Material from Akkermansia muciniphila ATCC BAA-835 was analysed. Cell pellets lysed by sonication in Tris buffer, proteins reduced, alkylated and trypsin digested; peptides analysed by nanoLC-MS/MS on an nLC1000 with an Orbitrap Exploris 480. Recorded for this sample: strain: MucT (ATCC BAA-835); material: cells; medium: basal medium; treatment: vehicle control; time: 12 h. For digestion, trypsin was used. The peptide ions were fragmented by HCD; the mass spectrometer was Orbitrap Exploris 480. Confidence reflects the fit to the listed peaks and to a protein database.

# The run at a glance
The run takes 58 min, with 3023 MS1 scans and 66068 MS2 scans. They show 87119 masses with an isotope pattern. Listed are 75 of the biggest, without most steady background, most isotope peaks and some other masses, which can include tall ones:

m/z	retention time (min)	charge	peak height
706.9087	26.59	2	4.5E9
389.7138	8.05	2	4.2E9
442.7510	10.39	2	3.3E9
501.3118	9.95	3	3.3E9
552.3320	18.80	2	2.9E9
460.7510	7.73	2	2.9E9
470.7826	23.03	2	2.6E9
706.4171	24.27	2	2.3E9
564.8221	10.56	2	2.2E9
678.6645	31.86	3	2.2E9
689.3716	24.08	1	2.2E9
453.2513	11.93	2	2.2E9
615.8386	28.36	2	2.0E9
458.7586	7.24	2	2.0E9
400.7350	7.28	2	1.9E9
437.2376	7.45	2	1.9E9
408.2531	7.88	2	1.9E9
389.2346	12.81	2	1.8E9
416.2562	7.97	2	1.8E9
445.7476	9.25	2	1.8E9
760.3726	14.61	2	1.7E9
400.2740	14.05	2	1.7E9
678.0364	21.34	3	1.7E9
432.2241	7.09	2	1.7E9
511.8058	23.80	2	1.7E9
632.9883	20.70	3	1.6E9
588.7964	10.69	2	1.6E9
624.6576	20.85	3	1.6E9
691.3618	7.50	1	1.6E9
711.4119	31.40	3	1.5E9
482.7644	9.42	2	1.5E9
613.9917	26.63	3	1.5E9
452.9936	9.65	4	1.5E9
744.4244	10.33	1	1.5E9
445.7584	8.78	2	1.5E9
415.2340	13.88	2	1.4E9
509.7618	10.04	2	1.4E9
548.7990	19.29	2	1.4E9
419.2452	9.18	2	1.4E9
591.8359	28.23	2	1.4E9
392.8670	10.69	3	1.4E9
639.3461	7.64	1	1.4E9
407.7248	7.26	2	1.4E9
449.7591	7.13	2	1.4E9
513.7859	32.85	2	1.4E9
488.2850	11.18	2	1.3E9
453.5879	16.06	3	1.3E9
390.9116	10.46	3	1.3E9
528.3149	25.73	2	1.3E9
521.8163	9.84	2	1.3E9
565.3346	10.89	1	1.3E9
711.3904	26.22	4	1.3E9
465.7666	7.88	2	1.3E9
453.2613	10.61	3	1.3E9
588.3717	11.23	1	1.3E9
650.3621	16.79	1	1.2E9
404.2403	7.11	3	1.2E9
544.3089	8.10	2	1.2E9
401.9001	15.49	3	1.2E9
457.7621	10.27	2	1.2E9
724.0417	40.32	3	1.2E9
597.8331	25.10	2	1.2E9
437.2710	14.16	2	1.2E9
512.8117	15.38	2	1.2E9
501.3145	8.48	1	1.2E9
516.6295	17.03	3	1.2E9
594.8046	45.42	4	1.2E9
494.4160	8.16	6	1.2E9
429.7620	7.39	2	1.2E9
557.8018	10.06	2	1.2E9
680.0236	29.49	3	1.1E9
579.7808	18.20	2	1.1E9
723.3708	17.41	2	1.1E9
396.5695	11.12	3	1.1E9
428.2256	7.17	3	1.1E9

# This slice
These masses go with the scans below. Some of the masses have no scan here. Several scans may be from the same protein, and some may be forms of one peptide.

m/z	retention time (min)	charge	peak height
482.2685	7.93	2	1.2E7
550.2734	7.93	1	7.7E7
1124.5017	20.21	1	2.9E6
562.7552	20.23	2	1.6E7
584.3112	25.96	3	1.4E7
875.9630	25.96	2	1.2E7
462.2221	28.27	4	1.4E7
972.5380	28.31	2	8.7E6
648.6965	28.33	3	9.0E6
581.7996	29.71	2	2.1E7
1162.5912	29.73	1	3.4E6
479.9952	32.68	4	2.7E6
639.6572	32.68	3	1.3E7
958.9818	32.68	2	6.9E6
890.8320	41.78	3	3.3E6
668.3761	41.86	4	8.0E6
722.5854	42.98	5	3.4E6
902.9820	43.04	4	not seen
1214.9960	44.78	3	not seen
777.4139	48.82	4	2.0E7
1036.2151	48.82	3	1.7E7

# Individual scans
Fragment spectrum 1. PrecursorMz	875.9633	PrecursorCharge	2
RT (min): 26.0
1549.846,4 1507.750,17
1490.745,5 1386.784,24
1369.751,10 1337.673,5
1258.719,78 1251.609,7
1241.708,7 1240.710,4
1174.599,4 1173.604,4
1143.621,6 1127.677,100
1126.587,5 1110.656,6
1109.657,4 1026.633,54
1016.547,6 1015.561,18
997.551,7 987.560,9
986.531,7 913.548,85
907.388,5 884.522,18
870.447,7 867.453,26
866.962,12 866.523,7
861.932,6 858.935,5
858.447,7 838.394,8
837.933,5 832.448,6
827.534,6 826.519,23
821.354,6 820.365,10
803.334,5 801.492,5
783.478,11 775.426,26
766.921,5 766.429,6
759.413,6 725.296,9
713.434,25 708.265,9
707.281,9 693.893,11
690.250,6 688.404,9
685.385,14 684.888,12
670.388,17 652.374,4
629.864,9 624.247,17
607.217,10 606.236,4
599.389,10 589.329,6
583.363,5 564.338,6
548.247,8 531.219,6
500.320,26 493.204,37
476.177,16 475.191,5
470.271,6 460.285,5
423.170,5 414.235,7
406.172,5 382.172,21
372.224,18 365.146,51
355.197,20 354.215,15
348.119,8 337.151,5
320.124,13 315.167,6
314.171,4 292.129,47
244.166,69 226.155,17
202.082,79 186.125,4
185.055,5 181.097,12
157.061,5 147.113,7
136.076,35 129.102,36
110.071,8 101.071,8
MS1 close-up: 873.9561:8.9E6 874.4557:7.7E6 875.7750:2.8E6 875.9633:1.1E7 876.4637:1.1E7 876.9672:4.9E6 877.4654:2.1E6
Fragment ions: y10 at 1127.677; y8 at 913.548; b2 at 202.082; y11 at 1258.719; y2 at 244.166; y9 at 1026.633; b3 at 365.146; YQ internal at 292.129; b4 at 493.204; y1-H2O at 129.102; imm(Y) at 136.076; y4 at 500.320; p-NH3²⁺ at 867.453; y13²⁺ at 775.426; y6 at 713.434; y12 at 1386.784; y7 at 826.519; y3-NH3 at 355.197; y3 at 372.224; b5 at 624.247; b13 at 1507.750; y2-H2O at 226.155; b4-NH3 at 476.177; y3-H2O at 354.215; y12-NH3²⁺ at 685.385; p-H2O²⁺ at 866.962; y12-H2O²⁺ at 684.888; y12²⁺ at 693.893; b7-H2O at 820.365; y5 at 599.389; b5-NH3 at 607.217; y12-NH3 at 1369.751; b6-NH3 at 708.265; y11²⁺ at 629.864; b6 at 725.296; b6-H2O at 707.281; imm(Q) at 101.071; b3-NH3 at 348.119; y1 at 147.113; b11 at 1251.609; SLNV internal at 414.235; b7-NH3 at 821.354; y10²⁺ at 564.338; NVKQ internal at 470.271; y14²⁺ at 832.448; SLN internal at 315.167; y10-NH3 at 1110.656; b2-NH3 at 185.055; b13-NH3 at 1490.745; a3 at 337.151; NYQ internal at 406.172; b4-H2O at 475.191; YQM internal at 423.170; b5-H2O at 606.236; y11-H2O at 1240.710; y13 at 1549.846
Candidates, best first:
* SNYQMTLSLNVKQPK, probability 0.99

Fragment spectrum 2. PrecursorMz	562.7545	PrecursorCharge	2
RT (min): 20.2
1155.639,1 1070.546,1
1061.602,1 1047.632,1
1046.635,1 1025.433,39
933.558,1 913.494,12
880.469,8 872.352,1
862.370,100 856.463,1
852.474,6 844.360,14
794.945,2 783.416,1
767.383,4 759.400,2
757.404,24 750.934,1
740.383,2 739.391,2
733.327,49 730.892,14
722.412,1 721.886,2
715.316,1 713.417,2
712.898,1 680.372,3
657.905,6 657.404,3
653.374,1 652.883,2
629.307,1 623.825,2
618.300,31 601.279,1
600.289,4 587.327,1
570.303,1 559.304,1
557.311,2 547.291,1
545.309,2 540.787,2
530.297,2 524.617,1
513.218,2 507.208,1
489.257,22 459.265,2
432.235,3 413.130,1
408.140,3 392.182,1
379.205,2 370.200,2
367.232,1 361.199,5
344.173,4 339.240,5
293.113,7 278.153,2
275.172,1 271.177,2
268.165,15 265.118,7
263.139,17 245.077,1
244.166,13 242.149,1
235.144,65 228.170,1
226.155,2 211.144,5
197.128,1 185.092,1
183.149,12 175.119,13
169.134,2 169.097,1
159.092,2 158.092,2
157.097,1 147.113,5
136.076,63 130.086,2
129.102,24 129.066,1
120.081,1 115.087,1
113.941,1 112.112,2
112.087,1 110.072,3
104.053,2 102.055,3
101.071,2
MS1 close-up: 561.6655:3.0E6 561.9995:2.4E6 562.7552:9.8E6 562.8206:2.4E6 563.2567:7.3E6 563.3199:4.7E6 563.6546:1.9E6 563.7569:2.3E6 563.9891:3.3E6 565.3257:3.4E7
Fragment ions: y7 at 862.370; a2 at 235.144; imm(Y) at 136.076; y6 at 733.327; y8 at 1025.433; y5 at 618.300; y4 at 489.257; b2 at 263.139; y7-H2O at 844.360; y1 at 175.119; YE-CO internal at 265.118; YE internal at 293.113; y2 at 361.199; y2-NH3 at 344.173; y5-H2O at 600.289; YED internal at 408.140; y3 at 432.235; imm(E) at 102.055; GA-CO internal at 101.071; y1-NH3 at 158.092; y8²⁺ at 513.218; imm(W) at 159.092; y5-NH3 at 601.279; y6-H2O at 715.316; ED internal at 245.077; b3 at 392.182; imm(R-NH3) at 112.087; b4 at 507.208; GA internal at 129.066
Candidates, best first:
* VYEDEGAWR, probability 0.99

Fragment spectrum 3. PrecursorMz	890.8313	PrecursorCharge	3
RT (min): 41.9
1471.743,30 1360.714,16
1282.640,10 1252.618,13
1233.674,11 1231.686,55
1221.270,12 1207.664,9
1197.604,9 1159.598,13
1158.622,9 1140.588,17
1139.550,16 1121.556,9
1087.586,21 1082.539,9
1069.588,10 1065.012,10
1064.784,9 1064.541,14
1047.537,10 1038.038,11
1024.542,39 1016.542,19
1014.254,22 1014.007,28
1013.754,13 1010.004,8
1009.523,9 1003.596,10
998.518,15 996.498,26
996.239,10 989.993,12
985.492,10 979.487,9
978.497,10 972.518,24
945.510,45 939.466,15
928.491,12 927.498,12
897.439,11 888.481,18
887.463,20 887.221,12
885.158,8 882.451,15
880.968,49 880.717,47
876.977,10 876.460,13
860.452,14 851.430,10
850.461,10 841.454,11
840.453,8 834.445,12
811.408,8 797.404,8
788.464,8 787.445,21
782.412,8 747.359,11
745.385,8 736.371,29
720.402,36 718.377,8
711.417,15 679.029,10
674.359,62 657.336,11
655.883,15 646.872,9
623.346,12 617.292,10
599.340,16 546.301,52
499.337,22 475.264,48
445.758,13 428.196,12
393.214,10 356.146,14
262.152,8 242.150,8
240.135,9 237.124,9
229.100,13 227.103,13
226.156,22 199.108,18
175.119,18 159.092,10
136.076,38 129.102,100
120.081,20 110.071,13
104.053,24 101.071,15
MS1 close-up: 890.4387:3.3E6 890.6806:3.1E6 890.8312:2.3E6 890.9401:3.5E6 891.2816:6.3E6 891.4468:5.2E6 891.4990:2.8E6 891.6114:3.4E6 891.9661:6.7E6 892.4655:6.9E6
Fragment ions: y11 at 1231.686; b12²⁺ at 720.402; b8 at 972.518; imm(M) at 104.053; imm(F) at 120.081; y1 at 175.119; b10²⁺ at 599.340; y12 at 1360.714; b11²⁺ at 655.883; b3-NH3 at 356.146; y8²⁺ at 445.758; b14²⁺ at 834.445; y5 at 623.346; b7-NH3 at 841.454; b5 at 617.292; y9 at 1003.596; b9 at 1069.588; b2-H2O at 240.135; b11-H2O²⁺ at 646.872; b6 at 745.385; b7-H2O at 840.453; p-NH3³⁺ at 885.158
Candidates, best first:
* KEDMLKLNPKLEPMLPGLSTLFR, probability 0.99
Likely co-fragmented peptide: LGMHLAGTSQPEESISYFDEILDPSEPDPVRK (4+, m/z 890.18): y4 at 499.337; y6 at 711.417; b10 at 996.498; y9 at 1024.542

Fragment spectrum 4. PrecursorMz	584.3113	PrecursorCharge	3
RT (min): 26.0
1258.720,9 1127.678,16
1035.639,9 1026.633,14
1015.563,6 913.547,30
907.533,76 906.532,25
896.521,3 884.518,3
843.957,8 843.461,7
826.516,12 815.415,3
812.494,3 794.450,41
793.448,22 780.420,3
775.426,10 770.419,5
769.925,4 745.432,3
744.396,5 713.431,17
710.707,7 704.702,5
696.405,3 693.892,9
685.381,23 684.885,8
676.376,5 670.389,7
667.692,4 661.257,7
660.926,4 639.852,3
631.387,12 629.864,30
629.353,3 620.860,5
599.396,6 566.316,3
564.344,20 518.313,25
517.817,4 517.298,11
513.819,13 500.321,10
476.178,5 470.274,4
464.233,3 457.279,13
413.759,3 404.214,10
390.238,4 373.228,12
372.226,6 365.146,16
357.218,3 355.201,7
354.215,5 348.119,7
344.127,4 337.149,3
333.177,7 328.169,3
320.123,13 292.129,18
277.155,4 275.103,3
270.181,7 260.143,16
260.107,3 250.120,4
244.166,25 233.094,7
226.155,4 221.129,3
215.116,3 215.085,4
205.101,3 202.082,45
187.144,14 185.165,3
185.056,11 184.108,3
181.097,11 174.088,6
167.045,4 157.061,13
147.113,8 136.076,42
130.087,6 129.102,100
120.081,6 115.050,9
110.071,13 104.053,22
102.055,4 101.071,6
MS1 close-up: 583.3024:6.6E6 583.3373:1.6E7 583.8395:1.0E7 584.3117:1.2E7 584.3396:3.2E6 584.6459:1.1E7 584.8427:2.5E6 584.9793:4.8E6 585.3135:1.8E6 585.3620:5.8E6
Same neutral mass as scan 1, at another charge and at about the same time. Shared peaks include that scan's y8, y9, y10, y10²⁺, y11, y11²⁺, y12²⁺ and y13²⁺.
Fragment ions: y1-H2O at 129.102; b2 at 202.082; imm(Y) at 136.076; y11²⁺ at 629.864; y8 at 913.547; y2 at 244.166; y12-NH3²⁺ at 685.381; imm(M) at 104.053; y10²⁺ at 564.344; YQ internal at 292.129; y6 at 713.431; b3 at 365.146; y10 at 1127.678; y9 at 1026.633; y9²⁺ at 513.819; y8²⁺ at 457.279; y7 at 826.516; b2-NH3 at 185.056; y4 at 500.321; y13²⁺ at 775.426; y12²⁺ at 693.892; y11 at 1258.720; y1 at 147.113; y12-H2O²⁺ at 684.885; y3-NH3 at 355.201; b3-NH3 at 348.119; MT internal at 233.094; a2 at 174.088; y3 at 372.226; y1-NH3 at 130.087; imm(Q) at 101.071; y11-H2O²⁺ at 620.860; b4-NH3 at 476.178; y3-H2O at 354.215; MT-H2O internal at 215.085; y2-H2O at 226.155; NVKQ internal at 470.274; y6²⁺ at 357.218; y8-NH3 at 896.521; MT-CO internal at 205.101; a3 at 337.149; y6-NH3 at 696.405; QM internal at 260.107; y7²⁺ at 413.759
Candidates, best first:
* SNYQMTLSLNVKQPK, probability 0.99
Likely co-fragmented peptide: MKLYIIAGEK (2+, m/z 583.34): b2 at 260.143; y3 at 333.177; b3 at 373.228; y4 at 404.214; y5 at 517.298; y7 at 793.448; y8 at 906.532

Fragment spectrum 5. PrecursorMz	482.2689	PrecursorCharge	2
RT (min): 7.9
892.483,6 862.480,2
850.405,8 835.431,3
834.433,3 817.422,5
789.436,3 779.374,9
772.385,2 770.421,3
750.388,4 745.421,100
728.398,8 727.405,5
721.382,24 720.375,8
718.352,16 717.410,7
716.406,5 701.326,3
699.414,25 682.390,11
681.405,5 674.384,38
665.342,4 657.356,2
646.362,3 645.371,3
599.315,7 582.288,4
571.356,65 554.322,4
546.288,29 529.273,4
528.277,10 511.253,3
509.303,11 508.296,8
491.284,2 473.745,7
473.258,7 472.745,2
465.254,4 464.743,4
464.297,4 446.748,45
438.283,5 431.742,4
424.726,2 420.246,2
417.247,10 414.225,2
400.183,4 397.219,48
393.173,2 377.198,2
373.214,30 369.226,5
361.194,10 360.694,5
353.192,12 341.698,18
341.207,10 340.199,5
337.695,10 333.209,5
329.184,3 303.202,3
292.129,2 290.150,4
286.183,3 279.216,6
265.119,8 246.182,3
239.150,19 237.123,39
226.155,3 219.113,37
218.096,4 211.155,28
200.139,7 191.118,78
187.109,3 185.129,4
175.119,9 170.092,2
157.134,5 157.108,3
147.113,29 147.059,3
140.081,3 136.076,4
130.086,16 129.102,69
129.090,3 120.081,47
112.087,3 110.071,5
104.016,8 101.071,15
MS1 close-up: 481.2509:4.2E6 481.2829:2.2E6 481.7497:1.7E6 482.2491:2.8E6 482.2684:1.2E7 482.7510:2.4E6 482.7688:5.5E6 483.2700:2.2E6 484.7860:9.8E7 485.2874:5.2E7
Fragment ions: y7 at 745.421; a2 at 191.118; y1-H2O at 129.102; imm(F) at 120.081; y8²⁺ at 446.748; y6 at 674.384; b2 at 219.113; y7²⁺ at 373.214; y5 at 546.288; y1 at 147.113; y1-NH3 at 130.086; b7 at 718.352; y4 at 417.247; y6²⁺ at 337.695; y5-H2O at 528.277; y7-NH3 at 728.398; p-H2O²⁺ at 473.258; AK internal at 200.139; y8 at 892.483; y7-H2O at 727.405; b8 at 817.422; b5-H2O at 529.273; ENGV internal at 400.183; b3 at 290.150; y3 at 303.202; y6-NH3²⁺ at 329.184; b7-NH3 at 701.326; y2 at 246.182; y6-NH3 at 657.356
Candidates, best first:
* AFAKENGVK, probability 0.99

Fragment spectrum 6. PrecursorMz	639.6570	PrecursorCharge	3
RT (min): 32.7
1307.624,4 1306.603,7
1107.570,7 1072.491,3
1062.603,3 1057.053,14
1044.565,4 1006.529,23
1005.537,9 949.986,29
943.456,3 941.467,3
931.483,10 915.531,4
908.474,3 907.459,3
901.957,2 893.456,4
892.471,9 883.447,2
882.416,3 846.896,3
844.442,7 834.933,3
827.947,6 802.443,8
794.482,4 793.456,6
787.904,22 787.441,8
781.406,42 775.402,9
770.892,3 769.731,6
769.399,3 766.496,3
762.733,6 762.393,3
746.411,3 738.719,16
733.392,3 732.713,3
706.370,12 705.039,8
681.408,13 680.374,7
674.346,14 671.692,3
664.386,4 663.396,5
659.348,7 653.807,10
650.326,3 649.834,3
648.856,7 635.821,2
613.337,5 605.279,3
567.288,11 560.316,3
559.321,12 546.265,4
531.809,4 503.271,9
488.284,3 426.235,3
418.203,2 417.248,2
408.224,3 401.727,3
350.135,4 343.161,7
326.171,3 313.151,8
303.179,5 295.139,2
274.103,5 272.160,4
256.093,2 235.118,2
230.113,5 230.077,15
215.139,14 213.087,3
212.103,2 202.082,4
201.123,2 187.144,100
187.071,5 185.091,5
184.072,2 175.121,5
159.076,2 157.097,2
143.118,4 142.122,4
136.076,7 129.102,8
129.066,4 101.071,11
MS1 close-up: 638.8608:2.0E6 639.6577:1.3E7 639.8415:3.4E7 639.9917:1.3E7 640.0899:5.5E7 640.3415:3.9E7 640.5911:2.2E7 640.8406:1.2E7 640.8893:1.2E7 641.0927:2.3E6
Fragment ions: y13²⁺ at 787.904; b2 at 230.077; y12²⁺ at 706.370; imm(Q) at 101.071; y7 at 787.441; y6 at 659.348; y14²⁺ at 844.442; imm(Y) at 136.076; y11²⁺ at 648.856; b3 at 343.161; y1 at 175.121; y10²⁺ at 613.337; y3 at 303.179; y5 at 546.265; y8 at 915.531; a2 at 202.082; y9²⁺ at 531.809; y9 at 1062.603; y15²⁺ at 901.957; y4 at 418.203
Candidates, best first:
* NDIYDAYFKKLQDAGR, probability 0.99
Likely co-fragmented peptide: TIGATTLDEYRKYIEKDAALER (4+, m/z 639.84): b2 at 215.139; b3 at 272.160; y3 at 417.248; y4 at 488.284; y5 at 559.321; y6 at 674.346; y7 at 802.443; y8 at 931.483; y9 at 1044.565

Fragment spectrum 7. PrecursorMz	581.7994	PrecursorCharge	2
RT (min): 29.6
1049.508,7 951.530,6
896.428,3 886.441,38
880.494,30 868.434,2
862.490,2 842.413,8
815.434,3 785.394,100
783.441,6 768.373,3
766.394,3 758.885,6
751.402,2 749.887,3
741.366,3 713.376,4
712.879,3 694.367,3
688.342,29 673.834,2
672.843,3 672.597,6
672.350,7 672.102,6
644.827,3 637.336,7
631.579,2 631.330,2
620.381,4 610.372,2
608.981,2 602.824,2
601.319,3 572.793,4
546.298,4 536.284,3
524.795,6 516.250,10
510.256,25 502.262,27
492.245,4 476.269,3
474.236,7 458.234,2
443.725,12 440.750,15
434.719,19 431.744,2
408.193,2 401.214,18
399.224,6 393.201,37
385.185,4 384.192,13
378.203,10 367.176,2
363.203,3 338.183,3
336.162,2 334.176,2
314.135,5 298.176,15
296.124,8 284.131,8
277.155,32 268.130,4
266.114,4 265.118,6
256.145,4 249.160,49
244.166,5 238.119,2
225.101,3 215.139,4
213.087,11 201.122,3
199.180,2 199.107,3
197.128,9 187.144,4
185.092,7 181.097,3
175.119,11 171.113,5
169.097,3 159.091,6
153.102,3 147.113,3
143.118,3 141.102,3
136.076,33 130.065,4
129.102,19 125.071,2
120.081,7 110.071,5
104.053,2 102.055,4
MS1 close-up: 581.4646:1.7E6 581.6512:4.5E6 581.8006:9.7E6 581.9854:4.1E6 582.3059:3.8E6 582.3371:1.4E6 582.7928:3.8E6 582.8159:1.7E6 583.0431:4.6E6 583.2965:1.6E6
Fragment ions: y6 at 785.394; a2 at 249.160; y7 at 886.441; y6²⁺ at 393.201; imm(Y) at 136.076; b2 at 277.155; y5 at 688.342; y4 at 502.262; y7-H2O²⁺ at 434.719; y3 at 401.214; y3-NH3 at 384.192; y7²⁺ at 443.725; y1 at 175.119; b3 at 378.203; y8-H2O²⁺ at 516.250; y8 at 1049.508; YT internal at 265.118; imm(W) at 159.091; TP-CO internal at 171.113; imm(E) at 102.055; p-H2O²⁺ at 572.793; TPW internal at 385.185; TP internal at 199.107; TP-H2O internal at 181.097; y6-NH3 at 768.373; y5-NH3²⁺ at 336.162; y7-H2O at 868.434; TPW-H2O internal at 367.176
Candidates, best first:
* LYTPWTPER, probability 0.99

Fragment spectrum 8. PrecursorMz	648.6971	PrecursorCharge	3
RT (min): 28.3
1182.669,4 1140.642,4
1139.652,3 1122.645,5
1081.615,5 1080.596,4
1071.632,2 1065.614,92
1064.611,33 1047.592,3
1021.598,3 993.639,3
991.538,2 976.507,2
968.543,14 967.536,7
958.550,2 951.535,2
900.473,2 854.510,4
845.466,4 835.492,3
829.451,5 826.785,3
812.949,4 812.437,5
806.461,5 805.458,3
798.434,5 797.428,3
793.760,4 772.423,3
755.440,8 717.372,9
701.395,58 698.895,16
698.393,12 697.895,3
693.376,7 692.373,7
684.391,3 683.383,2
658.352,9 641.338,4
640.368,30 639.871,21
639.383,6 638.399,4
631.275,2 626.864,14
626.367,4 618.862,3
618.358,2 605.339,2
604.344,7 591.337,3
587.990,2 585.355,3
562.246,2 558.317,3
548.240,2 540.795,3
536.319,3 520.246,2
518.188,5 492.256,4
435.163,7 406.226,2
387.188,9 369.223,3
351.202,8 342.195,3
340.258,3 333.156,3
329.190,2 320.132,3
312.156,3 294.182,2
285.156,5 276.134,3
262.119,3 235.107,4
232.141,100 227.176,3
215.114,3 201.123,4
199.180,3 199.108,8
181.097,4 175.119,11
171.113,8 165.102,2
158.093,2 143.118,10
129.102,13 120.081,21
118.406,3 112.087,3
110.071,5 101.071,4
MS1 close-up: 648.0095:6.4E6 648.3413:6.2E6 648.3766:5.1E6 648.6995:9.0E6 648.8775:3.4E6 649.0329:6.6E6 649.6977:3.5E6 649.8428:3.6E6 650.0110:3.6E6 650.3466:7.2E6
Fragment ions: y7 at 701.395; imm(F) at 120.081; b9 at 968.543; y1 at 175.119; a2 at 143.118; b2 at 171.113; y7²⁺ at 351.202; b7 at 755.440; y6 at 604.344; y8 at 829.451; y8-NH3 at 812.437; b3 at 285.156; b8 at 854.510; imm(Q) at 101.071; imm(R-NH3) at 112.087; y7-H2O²⁺ at 342.195; b10²⁺ at 558.317; b7-H2O²⁺ at 369.223; y1-NH3 at 158.093; y9 at 976.507; b9-NH3 at 951.535; y7-H2O at 683.383; y8-H2O²⁺ at 406.226
Candidates, best first:
* GLNLKTQVNFQPGTLASR, probability 0.99

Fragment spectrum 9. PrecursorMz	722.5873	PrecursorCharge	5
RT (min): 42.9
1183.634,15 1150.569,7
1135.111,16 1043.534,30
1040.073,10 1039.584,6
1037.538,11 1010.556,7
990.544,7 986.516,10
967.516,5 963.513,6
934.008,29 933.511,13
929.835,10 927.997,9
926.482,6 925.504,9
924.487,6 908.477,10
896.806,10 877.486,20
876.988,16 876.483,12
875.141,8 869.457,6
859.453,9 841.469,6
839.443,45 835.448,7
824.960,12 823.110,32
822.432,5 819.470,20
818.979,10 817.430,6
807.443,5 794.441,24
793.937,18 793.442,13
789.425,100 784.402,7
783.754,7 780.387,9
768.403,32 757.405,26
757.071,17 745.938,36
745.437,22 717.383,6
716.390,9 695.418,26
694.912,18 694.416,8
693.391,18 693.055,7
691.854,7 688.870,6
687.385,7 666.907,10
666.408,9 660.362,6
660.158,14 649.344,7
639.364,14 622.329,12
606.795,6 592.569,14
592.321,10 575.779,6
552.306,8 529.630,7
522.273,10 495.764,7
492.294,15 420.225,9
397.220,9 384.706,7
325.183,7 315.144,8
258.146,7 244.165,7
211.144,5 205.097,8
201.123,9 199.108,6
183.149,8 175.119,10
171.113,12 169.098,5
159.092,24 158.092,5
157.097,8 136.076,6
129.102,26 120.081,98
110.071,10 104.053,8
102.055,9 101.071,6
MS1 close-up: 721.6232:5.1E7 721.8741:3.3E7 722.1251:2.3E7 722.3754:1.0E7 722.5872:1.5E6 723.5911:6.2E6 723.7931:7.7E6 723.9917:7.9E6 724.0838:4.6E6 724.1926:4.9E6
Fragment ions: y21³⁺ at 789.425; imm(F) at 120.081; b7 at 839.443; b6 at 768.403; y22³⁺ at 823.110; b9 at 1043.534; y20³⁺+i at 757.405; GV-CO internal at 129.102; y14²⁺+i at 794.441; y14²⁺ at 793.937; y20³⁺ at 757.071; y20²⁺ at 1135.111; y21²⁺ at 1183.634; b4 at 492.294; b5 at 639.364; y7 at 793.442; TP-CO internal at 171.113; b11²⁺ at 622.329; imm(H) at 110.071; b8 at 986.516; y8 at 908.477; y1 at 175.119; b9²⁺ at 522.273; y7²⁺ at 397.220; y16²⁺ at 927.997; imm(E) at 102.055; b7²⁺ at 420.225; y15²⁺ at 859.453; VT internal at 201.123; imm(M) at 104.053; FG internal at 205.097; GV internal at 157.097; y24³⁺ at 875.141; PL-CO internal at 183.149; y10 at 1150.569; b6²⁺ at 384.706; GVT internal at 258.146; PPVFAH internal at 649.344; y14³⁺ at 529.630; y12²⁺ at 688.870; y17²⁺ at 963.513; b16-NH3²⁺ at 869.457; imm(Q) at 101.071; y10²⁺ at 575.779; TP internal at 199.108; PL internal at 211.144; y1-NH3 at 158.092
Candidates, best first:
* HIQLFEAFGVTPPVFAHMPLILNQDGSKMSKR, probability 0.99

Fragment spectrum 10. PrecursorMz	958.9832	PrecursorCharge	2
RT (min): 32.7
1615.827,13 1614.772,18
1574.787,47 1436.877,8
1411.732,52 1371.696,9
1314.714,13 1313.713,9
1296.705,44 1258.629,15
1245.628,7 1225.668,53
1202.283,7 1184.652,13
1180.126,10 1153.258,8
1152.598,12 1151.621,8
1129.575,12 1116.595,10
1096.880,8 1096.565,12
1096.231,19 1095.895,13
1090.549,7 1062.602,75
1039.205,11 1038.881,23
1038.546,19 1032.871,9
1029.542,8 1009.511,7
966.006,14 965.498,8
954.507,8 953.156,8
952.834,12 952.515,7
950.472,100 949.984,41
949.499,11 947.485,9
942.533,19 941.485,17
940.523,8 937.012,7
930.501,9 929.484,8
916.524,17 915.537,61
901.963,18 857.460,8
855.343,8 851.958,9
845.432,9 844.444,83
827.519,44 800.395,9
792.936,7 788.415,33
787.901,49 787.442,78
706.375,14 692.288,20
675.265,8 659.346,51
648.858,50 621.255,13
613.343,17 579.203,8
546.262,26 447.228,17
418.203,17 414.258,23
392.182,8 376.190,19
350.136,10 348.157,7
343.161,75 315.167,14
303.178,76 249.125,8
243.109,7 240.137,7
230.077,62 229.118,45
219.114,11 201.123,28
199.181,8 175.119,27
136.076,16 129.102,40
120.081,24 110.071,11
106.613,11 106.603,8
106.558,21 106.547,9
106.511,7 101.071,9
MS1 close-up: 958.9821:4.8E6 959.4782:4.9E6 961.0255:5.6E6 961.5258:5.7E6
Same neutral mass as scan 6, in a different charge state and at about the same time. Recurring here: that scan's y8, y9, y10²⁺, y11²⁺, y12²⁺, y13²⁺, y14²⁺ and y15²⁺.
Fragment ions: p-NH3²⁺ at 950.472; y14²⁺ at 844.444; y7 at 787.442; y3 at 303.178; y9 at 1062.602; b3 at 343.161; b2 at 230.077; y8 at 915.537; y10 at 1225.668; y12 at 1411.732; y6 at 659.346; y11²⁺ at 648.858; y13²⁺ at 787.901; y13 at 1574.787; DI internal at 229.118; y11 at 1296.705; DI-CO internal at 201.123; y1 at 175.119; y5 at 546.262; imm(F) at 120.081; b6 at 692.288; b13 at 1614.772; y15²⁺ at 901.963; y4 at 418.203; y10²⁺ at 613.343; imm(Y) at 136.076; a3 at 315.167; y12²⁺ at 706.375; b5 at 621.255; YDA internal at 350.136; b11 at 1371.696; imm(Q) at 101.071; b6-NH3 at 675.265; b7 at 855.343; DIY internal at 392.182
Candidates, best first:
* NDIYDAYFKKLQDAGR, probability 0.99

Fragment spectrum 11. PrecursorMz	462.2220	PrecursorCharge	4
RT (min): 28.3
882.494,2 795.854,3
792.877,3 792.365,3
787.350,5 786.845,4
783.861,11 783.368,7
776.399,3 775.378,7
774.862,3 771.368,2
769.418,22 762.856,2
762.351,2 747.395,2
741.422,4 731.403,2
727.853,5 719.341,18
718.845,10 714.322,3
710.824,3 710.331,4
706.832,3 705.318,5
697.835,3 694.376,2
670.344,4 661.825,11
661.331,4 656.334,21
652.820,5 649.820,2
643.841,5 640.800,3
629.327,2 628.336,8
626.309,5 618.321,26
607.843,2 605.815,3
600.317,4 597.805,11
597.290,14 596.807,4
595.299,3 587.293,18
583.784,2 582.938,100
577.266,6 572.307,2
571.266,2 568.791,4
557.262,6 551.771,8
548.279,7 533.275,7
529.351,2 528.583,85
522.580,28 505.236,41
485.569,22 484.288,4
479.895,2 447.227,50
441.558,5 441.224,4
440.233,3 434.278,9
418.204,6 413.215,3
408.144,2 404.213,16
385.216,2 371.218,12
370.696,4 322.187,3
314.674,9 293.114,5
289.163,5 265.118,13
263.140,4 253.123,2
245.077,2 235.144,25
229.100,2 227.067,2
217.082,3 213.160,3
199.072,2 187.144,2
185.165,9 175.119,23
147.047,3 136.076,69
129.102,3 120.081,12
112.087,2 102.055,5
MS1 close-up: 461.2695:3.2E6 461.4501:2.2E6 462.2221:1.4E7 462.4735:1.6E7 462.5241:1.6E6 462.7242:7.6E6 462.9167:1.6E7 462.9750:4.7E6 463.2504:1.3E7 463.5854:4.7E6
Fragment ions: y13³⁺ at 582.938; y12³⁺ at 528.583; imm(Y) at 136.076; y10³⁺ at 447.227; a2 at 235.144; y1 at 175.119; y11³⁺ at 485.569; y11-NH3²⁺ at 719.341; y9³⁺ at 404.213; YE-CO internal at 265.118; imm(F) at 120.081; y12-NH3²⁺ at 783.861; y10-NH3²⁺ at 661.825; y11-H2O²⁺ at 718.845; y7-NH3²⁺ at 533.275; y12-H2O²⁺ at 783.368; imm(E) at 102.055; y11²⁺ at 727.853; YE internal at 293.114; b2 at 263.140; y10-H2O²⁺ at 661.331; y8-NH3²⁺ at 568.791; y5²⁺ at 370.696; y9-H2O²⁺ at 596.807; y9²⁺ at 605.815; y6-NH3²⁺ at 440.233; y12²⁺ at 792.365; ED-CO internal at 217.082; ED internal at 245.077; YED internal at 408.144; ED-H2O internal at 227.067; imm(R-NH3) at 112.087
Candidates, best first:
* VYEDEGAWRFRFDR, probability 0.50
* VYEEDGAWRFRFDR, probability 0.15
The fragments do not clearly separate these candidates.
Likely co-fragmented peptide: GDLRDVLLSENR (3+, m/z 462.92): y2 at 289.163; y3 at 418.204; y4 at 505.236; y5 at 618.321; b6 at 656.334; y6 at 731.403; b7 at 769.418

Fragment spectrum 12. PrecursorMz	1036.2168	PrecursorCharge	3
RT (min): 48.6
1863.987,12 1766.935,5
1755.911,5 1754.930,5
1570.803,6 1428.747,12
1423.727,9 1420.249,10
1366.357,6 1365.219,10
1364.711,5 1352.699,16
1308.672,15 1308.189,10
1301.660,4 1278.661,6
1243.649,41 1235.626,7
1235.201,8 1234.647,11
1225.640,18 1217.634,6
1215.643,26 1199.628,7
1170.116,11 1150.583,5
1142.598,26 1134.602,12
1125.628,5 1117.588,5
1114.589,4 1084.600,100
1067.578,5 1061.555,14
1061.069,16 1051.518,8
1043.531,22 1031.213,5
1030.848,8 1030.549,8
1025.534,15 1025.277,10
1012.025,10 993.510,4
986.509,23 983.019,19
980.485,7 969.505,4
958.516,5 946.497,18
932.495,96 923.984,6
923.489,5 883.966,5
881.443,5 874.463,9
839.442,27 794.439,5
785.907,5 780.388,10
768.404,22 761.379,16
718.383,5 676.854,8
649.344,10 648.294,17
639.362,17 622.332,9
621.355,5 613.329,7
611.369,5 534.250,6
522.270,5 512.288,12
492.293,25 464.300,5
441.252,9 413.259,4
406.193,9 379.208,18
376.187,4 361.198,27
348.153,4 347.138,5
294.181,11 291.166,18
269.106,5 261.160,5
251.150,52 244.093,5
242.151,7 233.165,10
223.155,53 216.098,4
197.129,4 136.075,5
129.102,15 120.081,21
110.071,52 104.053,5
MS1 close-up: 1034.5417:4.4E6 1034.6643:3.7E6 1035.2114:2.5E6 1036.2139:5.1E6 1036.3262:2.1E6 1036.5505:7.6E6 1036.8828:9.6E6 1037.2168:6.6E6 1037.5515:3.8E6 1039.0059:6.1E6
Against scan 9, this peptide measures about 502.27 Da lighter. Recurring here: that scan's b4, b5, b6, b7, b8, b9, b9²⁺ and b11²⁺. Moved by the same mass, divided by the ion's charge: scan 9's y7 to 291.166 (y3 here), y10 to 648.294 (y6 here), y16²⁺ to 676.854 (y12²⁺ here), y20²⁺ to 883.966 (y16²⁺ here), y21²⁺ to 932.495 (y17²⁺ here).
Fragment ions: y10 at 1084.600; y17²⁺ at 932.495; a2 at 223.155; b2 at 251.150; imm(H) at 110.071; b11 at 1243.649; b3-H2O at 361.198; b7 at 839.442; b10 at 1142.598; y11 at 1215.643; b4 at 492.293; b8 at 986.509; b9 at 1043.531; b6 at 768.404; imm(F) at 120.081; y18²⁺ at 983.019; b3 at 379.208; b11-H2O at 1225.640; y3 at 291.166; b17²⁺ at 946.497; b5 at 639.362; y6 at 648.294; y7 at 761.379; y20²⁺ at 1061.069; y12 at 1352.699; y1-H2O at 129.102; y26²⁺ at 1428.747; y21²⁺ at 1134.602; PPVFA internal at 512.288; y17 at 1863.987; y23²⁺ at 1234.647; PPV internal at 294.181; y22²⁺ at 1170.116; b18²⁺ at 1012.025; PPVFAH internal at 649.344; LF-CO internal at 233.165; y25²⁺+i at 1365.219; y8 at 874.463; PPVF internal at 441.252; b11²⁺ at 622.332; y4 at 406.193; y13 at 1423.727; y12²⁺ at 676.854; IQ internal at 242.151; b11-H2O²⁺ at 613.329; y17-NH3²⁺ at 923.984; y14 at 1570.803; y5 at 534.250; y16²⁺ at 883.966; LF internal at 261.160; a4 at 464.300; y14²⁺ at 785.907; HM internal at 269.106; a8 at 958.516; y16 at 1766.935; b9²⁺ at 522.270; y10-NH3 at 1067.578; imm(M) at 104.053; b5-H2O at 621.355; b16 at 1754.930; y25²⁺ at 1364.711; a5 at 611.369; QD internal at 244.093; y17-H2O²⁺ at 923.489; FEA internal at 348.153; PV internal at 197.129; QD-CO internal at 216.098
Candidates, best first:
* HIQLFEAFGVTPPVFAHMPLILNQDGSK, probability 0.99

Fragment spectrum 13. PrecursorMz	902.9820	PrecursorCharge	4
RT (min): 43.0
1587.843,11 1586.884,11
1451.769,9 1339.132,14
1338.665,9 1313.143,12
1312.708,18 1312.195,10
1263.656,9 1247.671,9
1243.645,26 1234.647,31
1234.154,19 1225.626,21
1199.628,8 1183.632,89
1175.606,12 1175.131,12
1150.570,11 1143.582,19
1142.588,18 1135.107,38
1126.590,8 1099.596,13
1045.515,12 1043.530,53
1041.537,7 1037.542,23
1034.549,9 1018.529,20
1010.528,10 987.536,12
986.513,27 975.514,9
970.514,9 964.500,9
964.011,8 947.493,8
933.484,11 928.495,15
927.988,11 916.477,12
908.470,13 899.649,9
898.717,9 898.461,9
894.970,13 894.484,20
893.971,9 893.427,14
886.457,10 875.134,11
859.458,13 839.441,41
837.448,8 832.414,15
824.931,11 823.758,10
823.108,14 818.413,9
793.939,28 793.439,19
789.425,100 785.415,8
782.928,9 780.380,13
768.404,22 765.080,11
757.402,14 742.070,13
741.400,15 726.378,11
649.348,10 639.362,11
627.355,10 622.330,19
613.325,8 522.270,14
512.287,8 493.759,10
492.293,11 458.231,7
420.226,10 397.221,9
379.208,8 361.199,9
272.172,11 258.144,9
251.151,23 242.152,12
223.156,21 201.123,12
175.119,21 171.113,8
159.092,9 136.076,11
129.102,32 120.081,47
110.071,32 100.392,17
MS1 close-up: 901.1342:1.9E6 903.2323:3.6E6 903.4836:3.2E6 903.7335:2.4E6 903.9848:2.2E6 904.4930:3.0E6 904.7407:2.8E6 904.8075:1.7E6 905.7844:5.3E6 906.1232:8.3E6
Same neutral mass as scan 9, at another charge and at about the same time. Recurring here: that scan's y14²⁺, y15²⁺, y16²⁺, y20²⁺, y21²⁺, y21³⁺, y22³⁺ and y24³⁺.
Fragment ions: y21³⁺ at 789.425; y21²⁺ at 1183.632; b9 at 1043.530; imm(F) at 120.081; b7 at 839.441; y20²⁺ at 1135.107; imm(H) at 110.071; y22²⁺+i at 1234.647; y14²⁺ at 793.939; b8 at 986.513; b11 at 1243.645; b2 at 251.151; b6 at 768.404; a2 at 223.156; b11-H2O at 1225.626; y1 at 175.119; y7 at 793.439; b11²⁺ at 622.330; b10+i at 1143.582; y22²⁺ at 1234.154; y24²⁺+i at 1312.708; b10 at 1142.588; y16²⁺+i at 928.495; y22³⁺ at 823.108; b9²⁺ at 522.270; y15²⁺ at 859.458; y8 at 908.470; VT internal at 201.123; IQ internal at 242.152; b5 at 639.362; y24³⁺ at 875.134; y10 at 1150.570; b4 at 492.293; y14 at 1586.884; y16²⁺ at 927.988; y24²⁺ at 1312.195; b7²⁺ at 420.226; b8²⁺ at 493.759; PPVFAH internal at 649.348; y11 at 1263.656; b3-H2O at 361.199; p-NH3⁴⁺ at 898.717; GVT internal at 258.144; y7²⁺ at 397.221; y20-NH3²⁺ at 1126.590; b11-H2O²⁺ at 613.325; b3 at 379.208; PPVFA internal at 512.287
Candidates, best first:
* HIQLFEAFGVTPPVFAHMPLILNQDGSKMSKR, probability 0.99

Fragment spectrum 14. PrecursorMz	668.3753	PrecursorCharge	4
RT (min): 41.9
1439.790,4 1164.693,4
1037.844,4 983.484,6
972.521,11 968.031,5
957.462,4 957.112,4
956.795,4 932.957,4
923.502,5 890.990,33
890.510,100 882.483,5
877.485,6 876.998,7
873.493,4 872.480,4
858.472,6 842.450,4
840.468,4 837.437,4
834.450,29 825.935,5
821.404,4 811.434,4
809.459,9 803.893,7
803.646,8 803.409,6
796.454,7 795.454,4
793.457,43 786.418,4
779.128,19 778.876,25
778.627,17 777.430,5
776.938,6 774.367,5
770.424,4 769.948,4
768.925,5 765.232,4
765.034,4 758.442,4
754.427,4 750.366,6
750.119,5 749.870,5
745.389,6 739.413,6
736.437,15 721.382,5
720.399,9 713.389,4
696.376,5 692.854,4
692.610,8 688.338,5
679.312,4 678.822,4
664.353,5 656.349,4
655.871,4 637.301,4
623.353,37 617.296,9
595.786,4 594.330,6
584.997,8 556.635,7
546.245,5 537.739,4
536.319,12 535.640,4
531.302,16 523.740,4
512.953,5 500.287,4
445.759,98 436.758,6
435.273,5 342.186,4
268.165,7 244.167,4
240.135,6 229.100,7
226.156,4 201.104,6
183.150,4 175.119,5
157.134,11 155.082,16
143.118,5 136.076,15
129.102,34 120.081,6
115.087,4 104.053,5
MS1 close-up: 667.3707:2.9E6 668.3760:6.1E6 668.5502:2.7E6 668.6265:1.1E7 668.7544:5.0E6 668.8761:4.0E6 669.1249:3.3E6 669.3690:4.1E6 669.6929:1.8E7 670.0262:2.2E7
Same neutral mass as scan 3, at another charge and at about the same time. Shared peaks include scan 3's b6, b8, b11²⁺, b12²⁺, b14²⁺, y1, y5 and y8²⁺.
Fragment ions: y8 at 890.510; y8²⁺ at 445.759; y7 at 793.457; y5 at 623.353; b15²⁺ at 890.990; b14²⁺ at 834.450; PG internal at 155.082; y6 at 736.437; y4 at 536.319; b8 at 972.521; b12²⁺ at 720.399; b5 at 617.296; b14³⁺ at 556.635; LPG internal at 268.165; PM internal at 229.100; y8-H2O²⁺ at 436.758; b2-H2O at 240.135; b6 at 745.389; imm(F) at 120.081; b7 at 858.472; PM-CO internal at 201.104; b15³⁺ at 594.330; b15-NH3²⁺ at 882.483; imm(M) at 104.053; y1 at 175.119; y3 at 435.273; b13³⁺ at 512.953; b13²⁺ at 768.925; b14-NH3²⁺ at 825.935; PKLEPM internal at 696.376; b17²⁺ at 968.031; PML internal at 342.186; b7-H2O at 840.468; b11²⁺ at 655.871; PK internal at 226.156; y8-NH3 at 873.493; b12 at 1439.790
Candidates, best first:
* KEDMLKLNPKLEPMLPGLSTLFR, probability 0.99

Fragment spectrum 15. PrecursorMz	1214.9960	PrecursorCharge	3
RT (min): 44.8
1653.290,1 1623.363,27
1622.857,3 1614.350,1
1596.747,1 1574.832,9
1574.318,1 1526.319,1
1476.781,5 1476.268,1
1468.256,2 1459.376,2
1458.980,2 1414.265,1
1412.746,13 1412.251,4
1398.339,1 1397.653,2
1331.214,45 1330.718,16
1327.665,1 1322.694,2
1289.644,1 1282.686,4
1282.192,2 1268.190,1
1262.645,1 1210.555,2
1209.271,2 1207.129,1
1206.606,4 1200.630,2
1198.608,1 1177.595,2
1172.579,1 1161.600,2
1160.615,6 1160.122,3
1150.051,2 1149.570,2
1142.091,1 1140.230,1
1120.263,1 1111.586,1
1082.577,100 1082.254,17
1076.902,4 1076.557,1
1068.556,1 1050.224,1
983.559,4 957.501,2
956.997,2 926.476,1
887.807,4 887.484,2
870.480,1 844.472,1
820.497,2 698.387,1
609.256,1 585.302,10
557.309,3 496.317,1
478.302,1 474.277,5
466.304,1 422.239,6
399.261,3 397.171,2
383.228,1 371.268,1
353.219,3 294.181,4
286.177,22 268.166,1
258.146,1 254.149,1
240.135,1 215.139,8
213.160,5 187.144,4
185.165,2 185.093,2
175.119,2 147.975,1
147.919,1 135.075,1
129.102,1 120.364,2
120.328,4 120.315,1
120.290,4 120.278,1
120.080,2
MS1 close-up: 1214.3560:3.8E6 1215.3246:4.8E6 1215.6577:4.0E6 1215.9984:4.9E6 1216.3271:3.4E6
Fragment ions: y24²⁺+i at 1331.214; b3 at 286.177; y24²⁺ at 1330.718; y25²⁺+i at 1412.746; PPVQY internal at 585.302; b2 at 215.139; y21²⁺+i at 1160.615; PPVQ internal at 422.239; a2 at 187.144; y25²⁺ at 1412.251; b9 at 983.559; y23²⁺+i at 1282.686; PPV internal at 294.181; y21²⁺ at 1160.122; y29²⁺ at 1622.857; b4 at 399.261; y17²⁺+i at 957.501; b8 at 820.497; y1 at 175.119; imm(F) at 120.080; y17²⁺ at 956.997; y23²⁺ at 1282.192; y26²⁺ at 1476.268; y29-NH3²⁺ at 1614.350; y28²⁺ at 1574.318; a4 at 371.268; y20²⁺ at 1111.586; b3-H2O at 268.166; b5 at 496.317; b5-H2O at 478.302
Candidates, best first:
* TIALPPVQYPPFPPVLPTRPAEGAMTHIYELAR, probability 0.90

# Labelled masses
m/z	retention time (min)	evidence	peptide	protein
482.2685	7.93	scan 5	AFAKENGVK	gltX
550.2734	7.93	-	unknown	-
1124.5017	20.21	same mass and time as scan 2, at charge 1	VYEDEGAWR	gltX
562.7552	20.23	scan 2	VYEDEGAWR	gltX
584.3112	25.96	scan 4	SNYQMTLSLNVKQPK	Uncharacterized protein (B2UMZ7)
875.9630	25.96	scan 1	SNYQMTLSLNVKQPK	Uncharacterized protein (B2UMZ7)
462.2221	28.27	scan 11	VYEDEGAWRFRFDR (uncertain)	gltX, if the peptide is right
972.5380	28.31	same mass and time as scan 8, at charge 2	GLNLKTQVNFQPGTLASR	Uncharacterized protein (B2UMZ7)
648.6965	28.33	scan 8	GLNLKTQVNFQPGTLASR	Uncharacterized protein (B2UMZ7)
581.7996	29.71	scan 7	LYTPWTPER	Uncharacterized protein (B2UMZ7)
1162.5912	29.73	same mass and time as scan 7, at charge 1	LYTPWTPER	Uncharacterized protein (B2UMZ7)
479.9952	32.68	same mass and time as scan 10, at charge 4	NDIYDAYFKKLQDAGR	gltX
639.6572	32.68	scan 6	NDIYDAYFKKLQDAGR	gltX
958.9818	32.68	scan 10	NDIYDAYFKKLQDAGR	gltX
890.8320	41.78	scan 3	KEDMLKLNPKLEPMLPGLSTLFR	Uncharacterized protein (B2UMZ7)
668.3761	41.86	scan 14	KEDMLKLNPKLEPMLPGLSTLFR	Uncharacterized protein (B2UMZ7)
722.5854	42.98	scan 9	HIQLFEAFGVTPPVFAHMPLILNQDGSKMSKR	gltX
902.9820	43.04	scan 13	HIQLFEAFGVTPPVFAHMPLILNQDGSKMSKR	gltX
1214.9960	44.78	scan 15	TIALPPVQYPPFPPVLPTRPAEGAMTHIYELAR	Uncharacterized protein (B2UMZ7)
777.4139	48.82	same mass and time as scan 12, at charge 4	HIQLFEAFGVTPPVFAHMPLILNQDGSK	gltX
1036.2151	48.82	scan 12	HIQLFEAFGVTPPVFAHMPLILNQDGSK	gltX

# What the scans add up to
- Scans 1, 3, 4, 7, 8, 14 and 15: 5 peptides of Uncharacterized protein (Amuc_0364, B2UMZ7). These scans cover residues 89-148, 154-168 and 173-195 of its 526 residues.
- Scans 2, 5, 6, 9, 10, 12 and 13: 5 peptides of Glutamate--tRNA ligase (gltX, B2UN91). These scans cover residues 88-112, 184-215 and 382-390 of its 433 residues. Scan 11 may belong here too.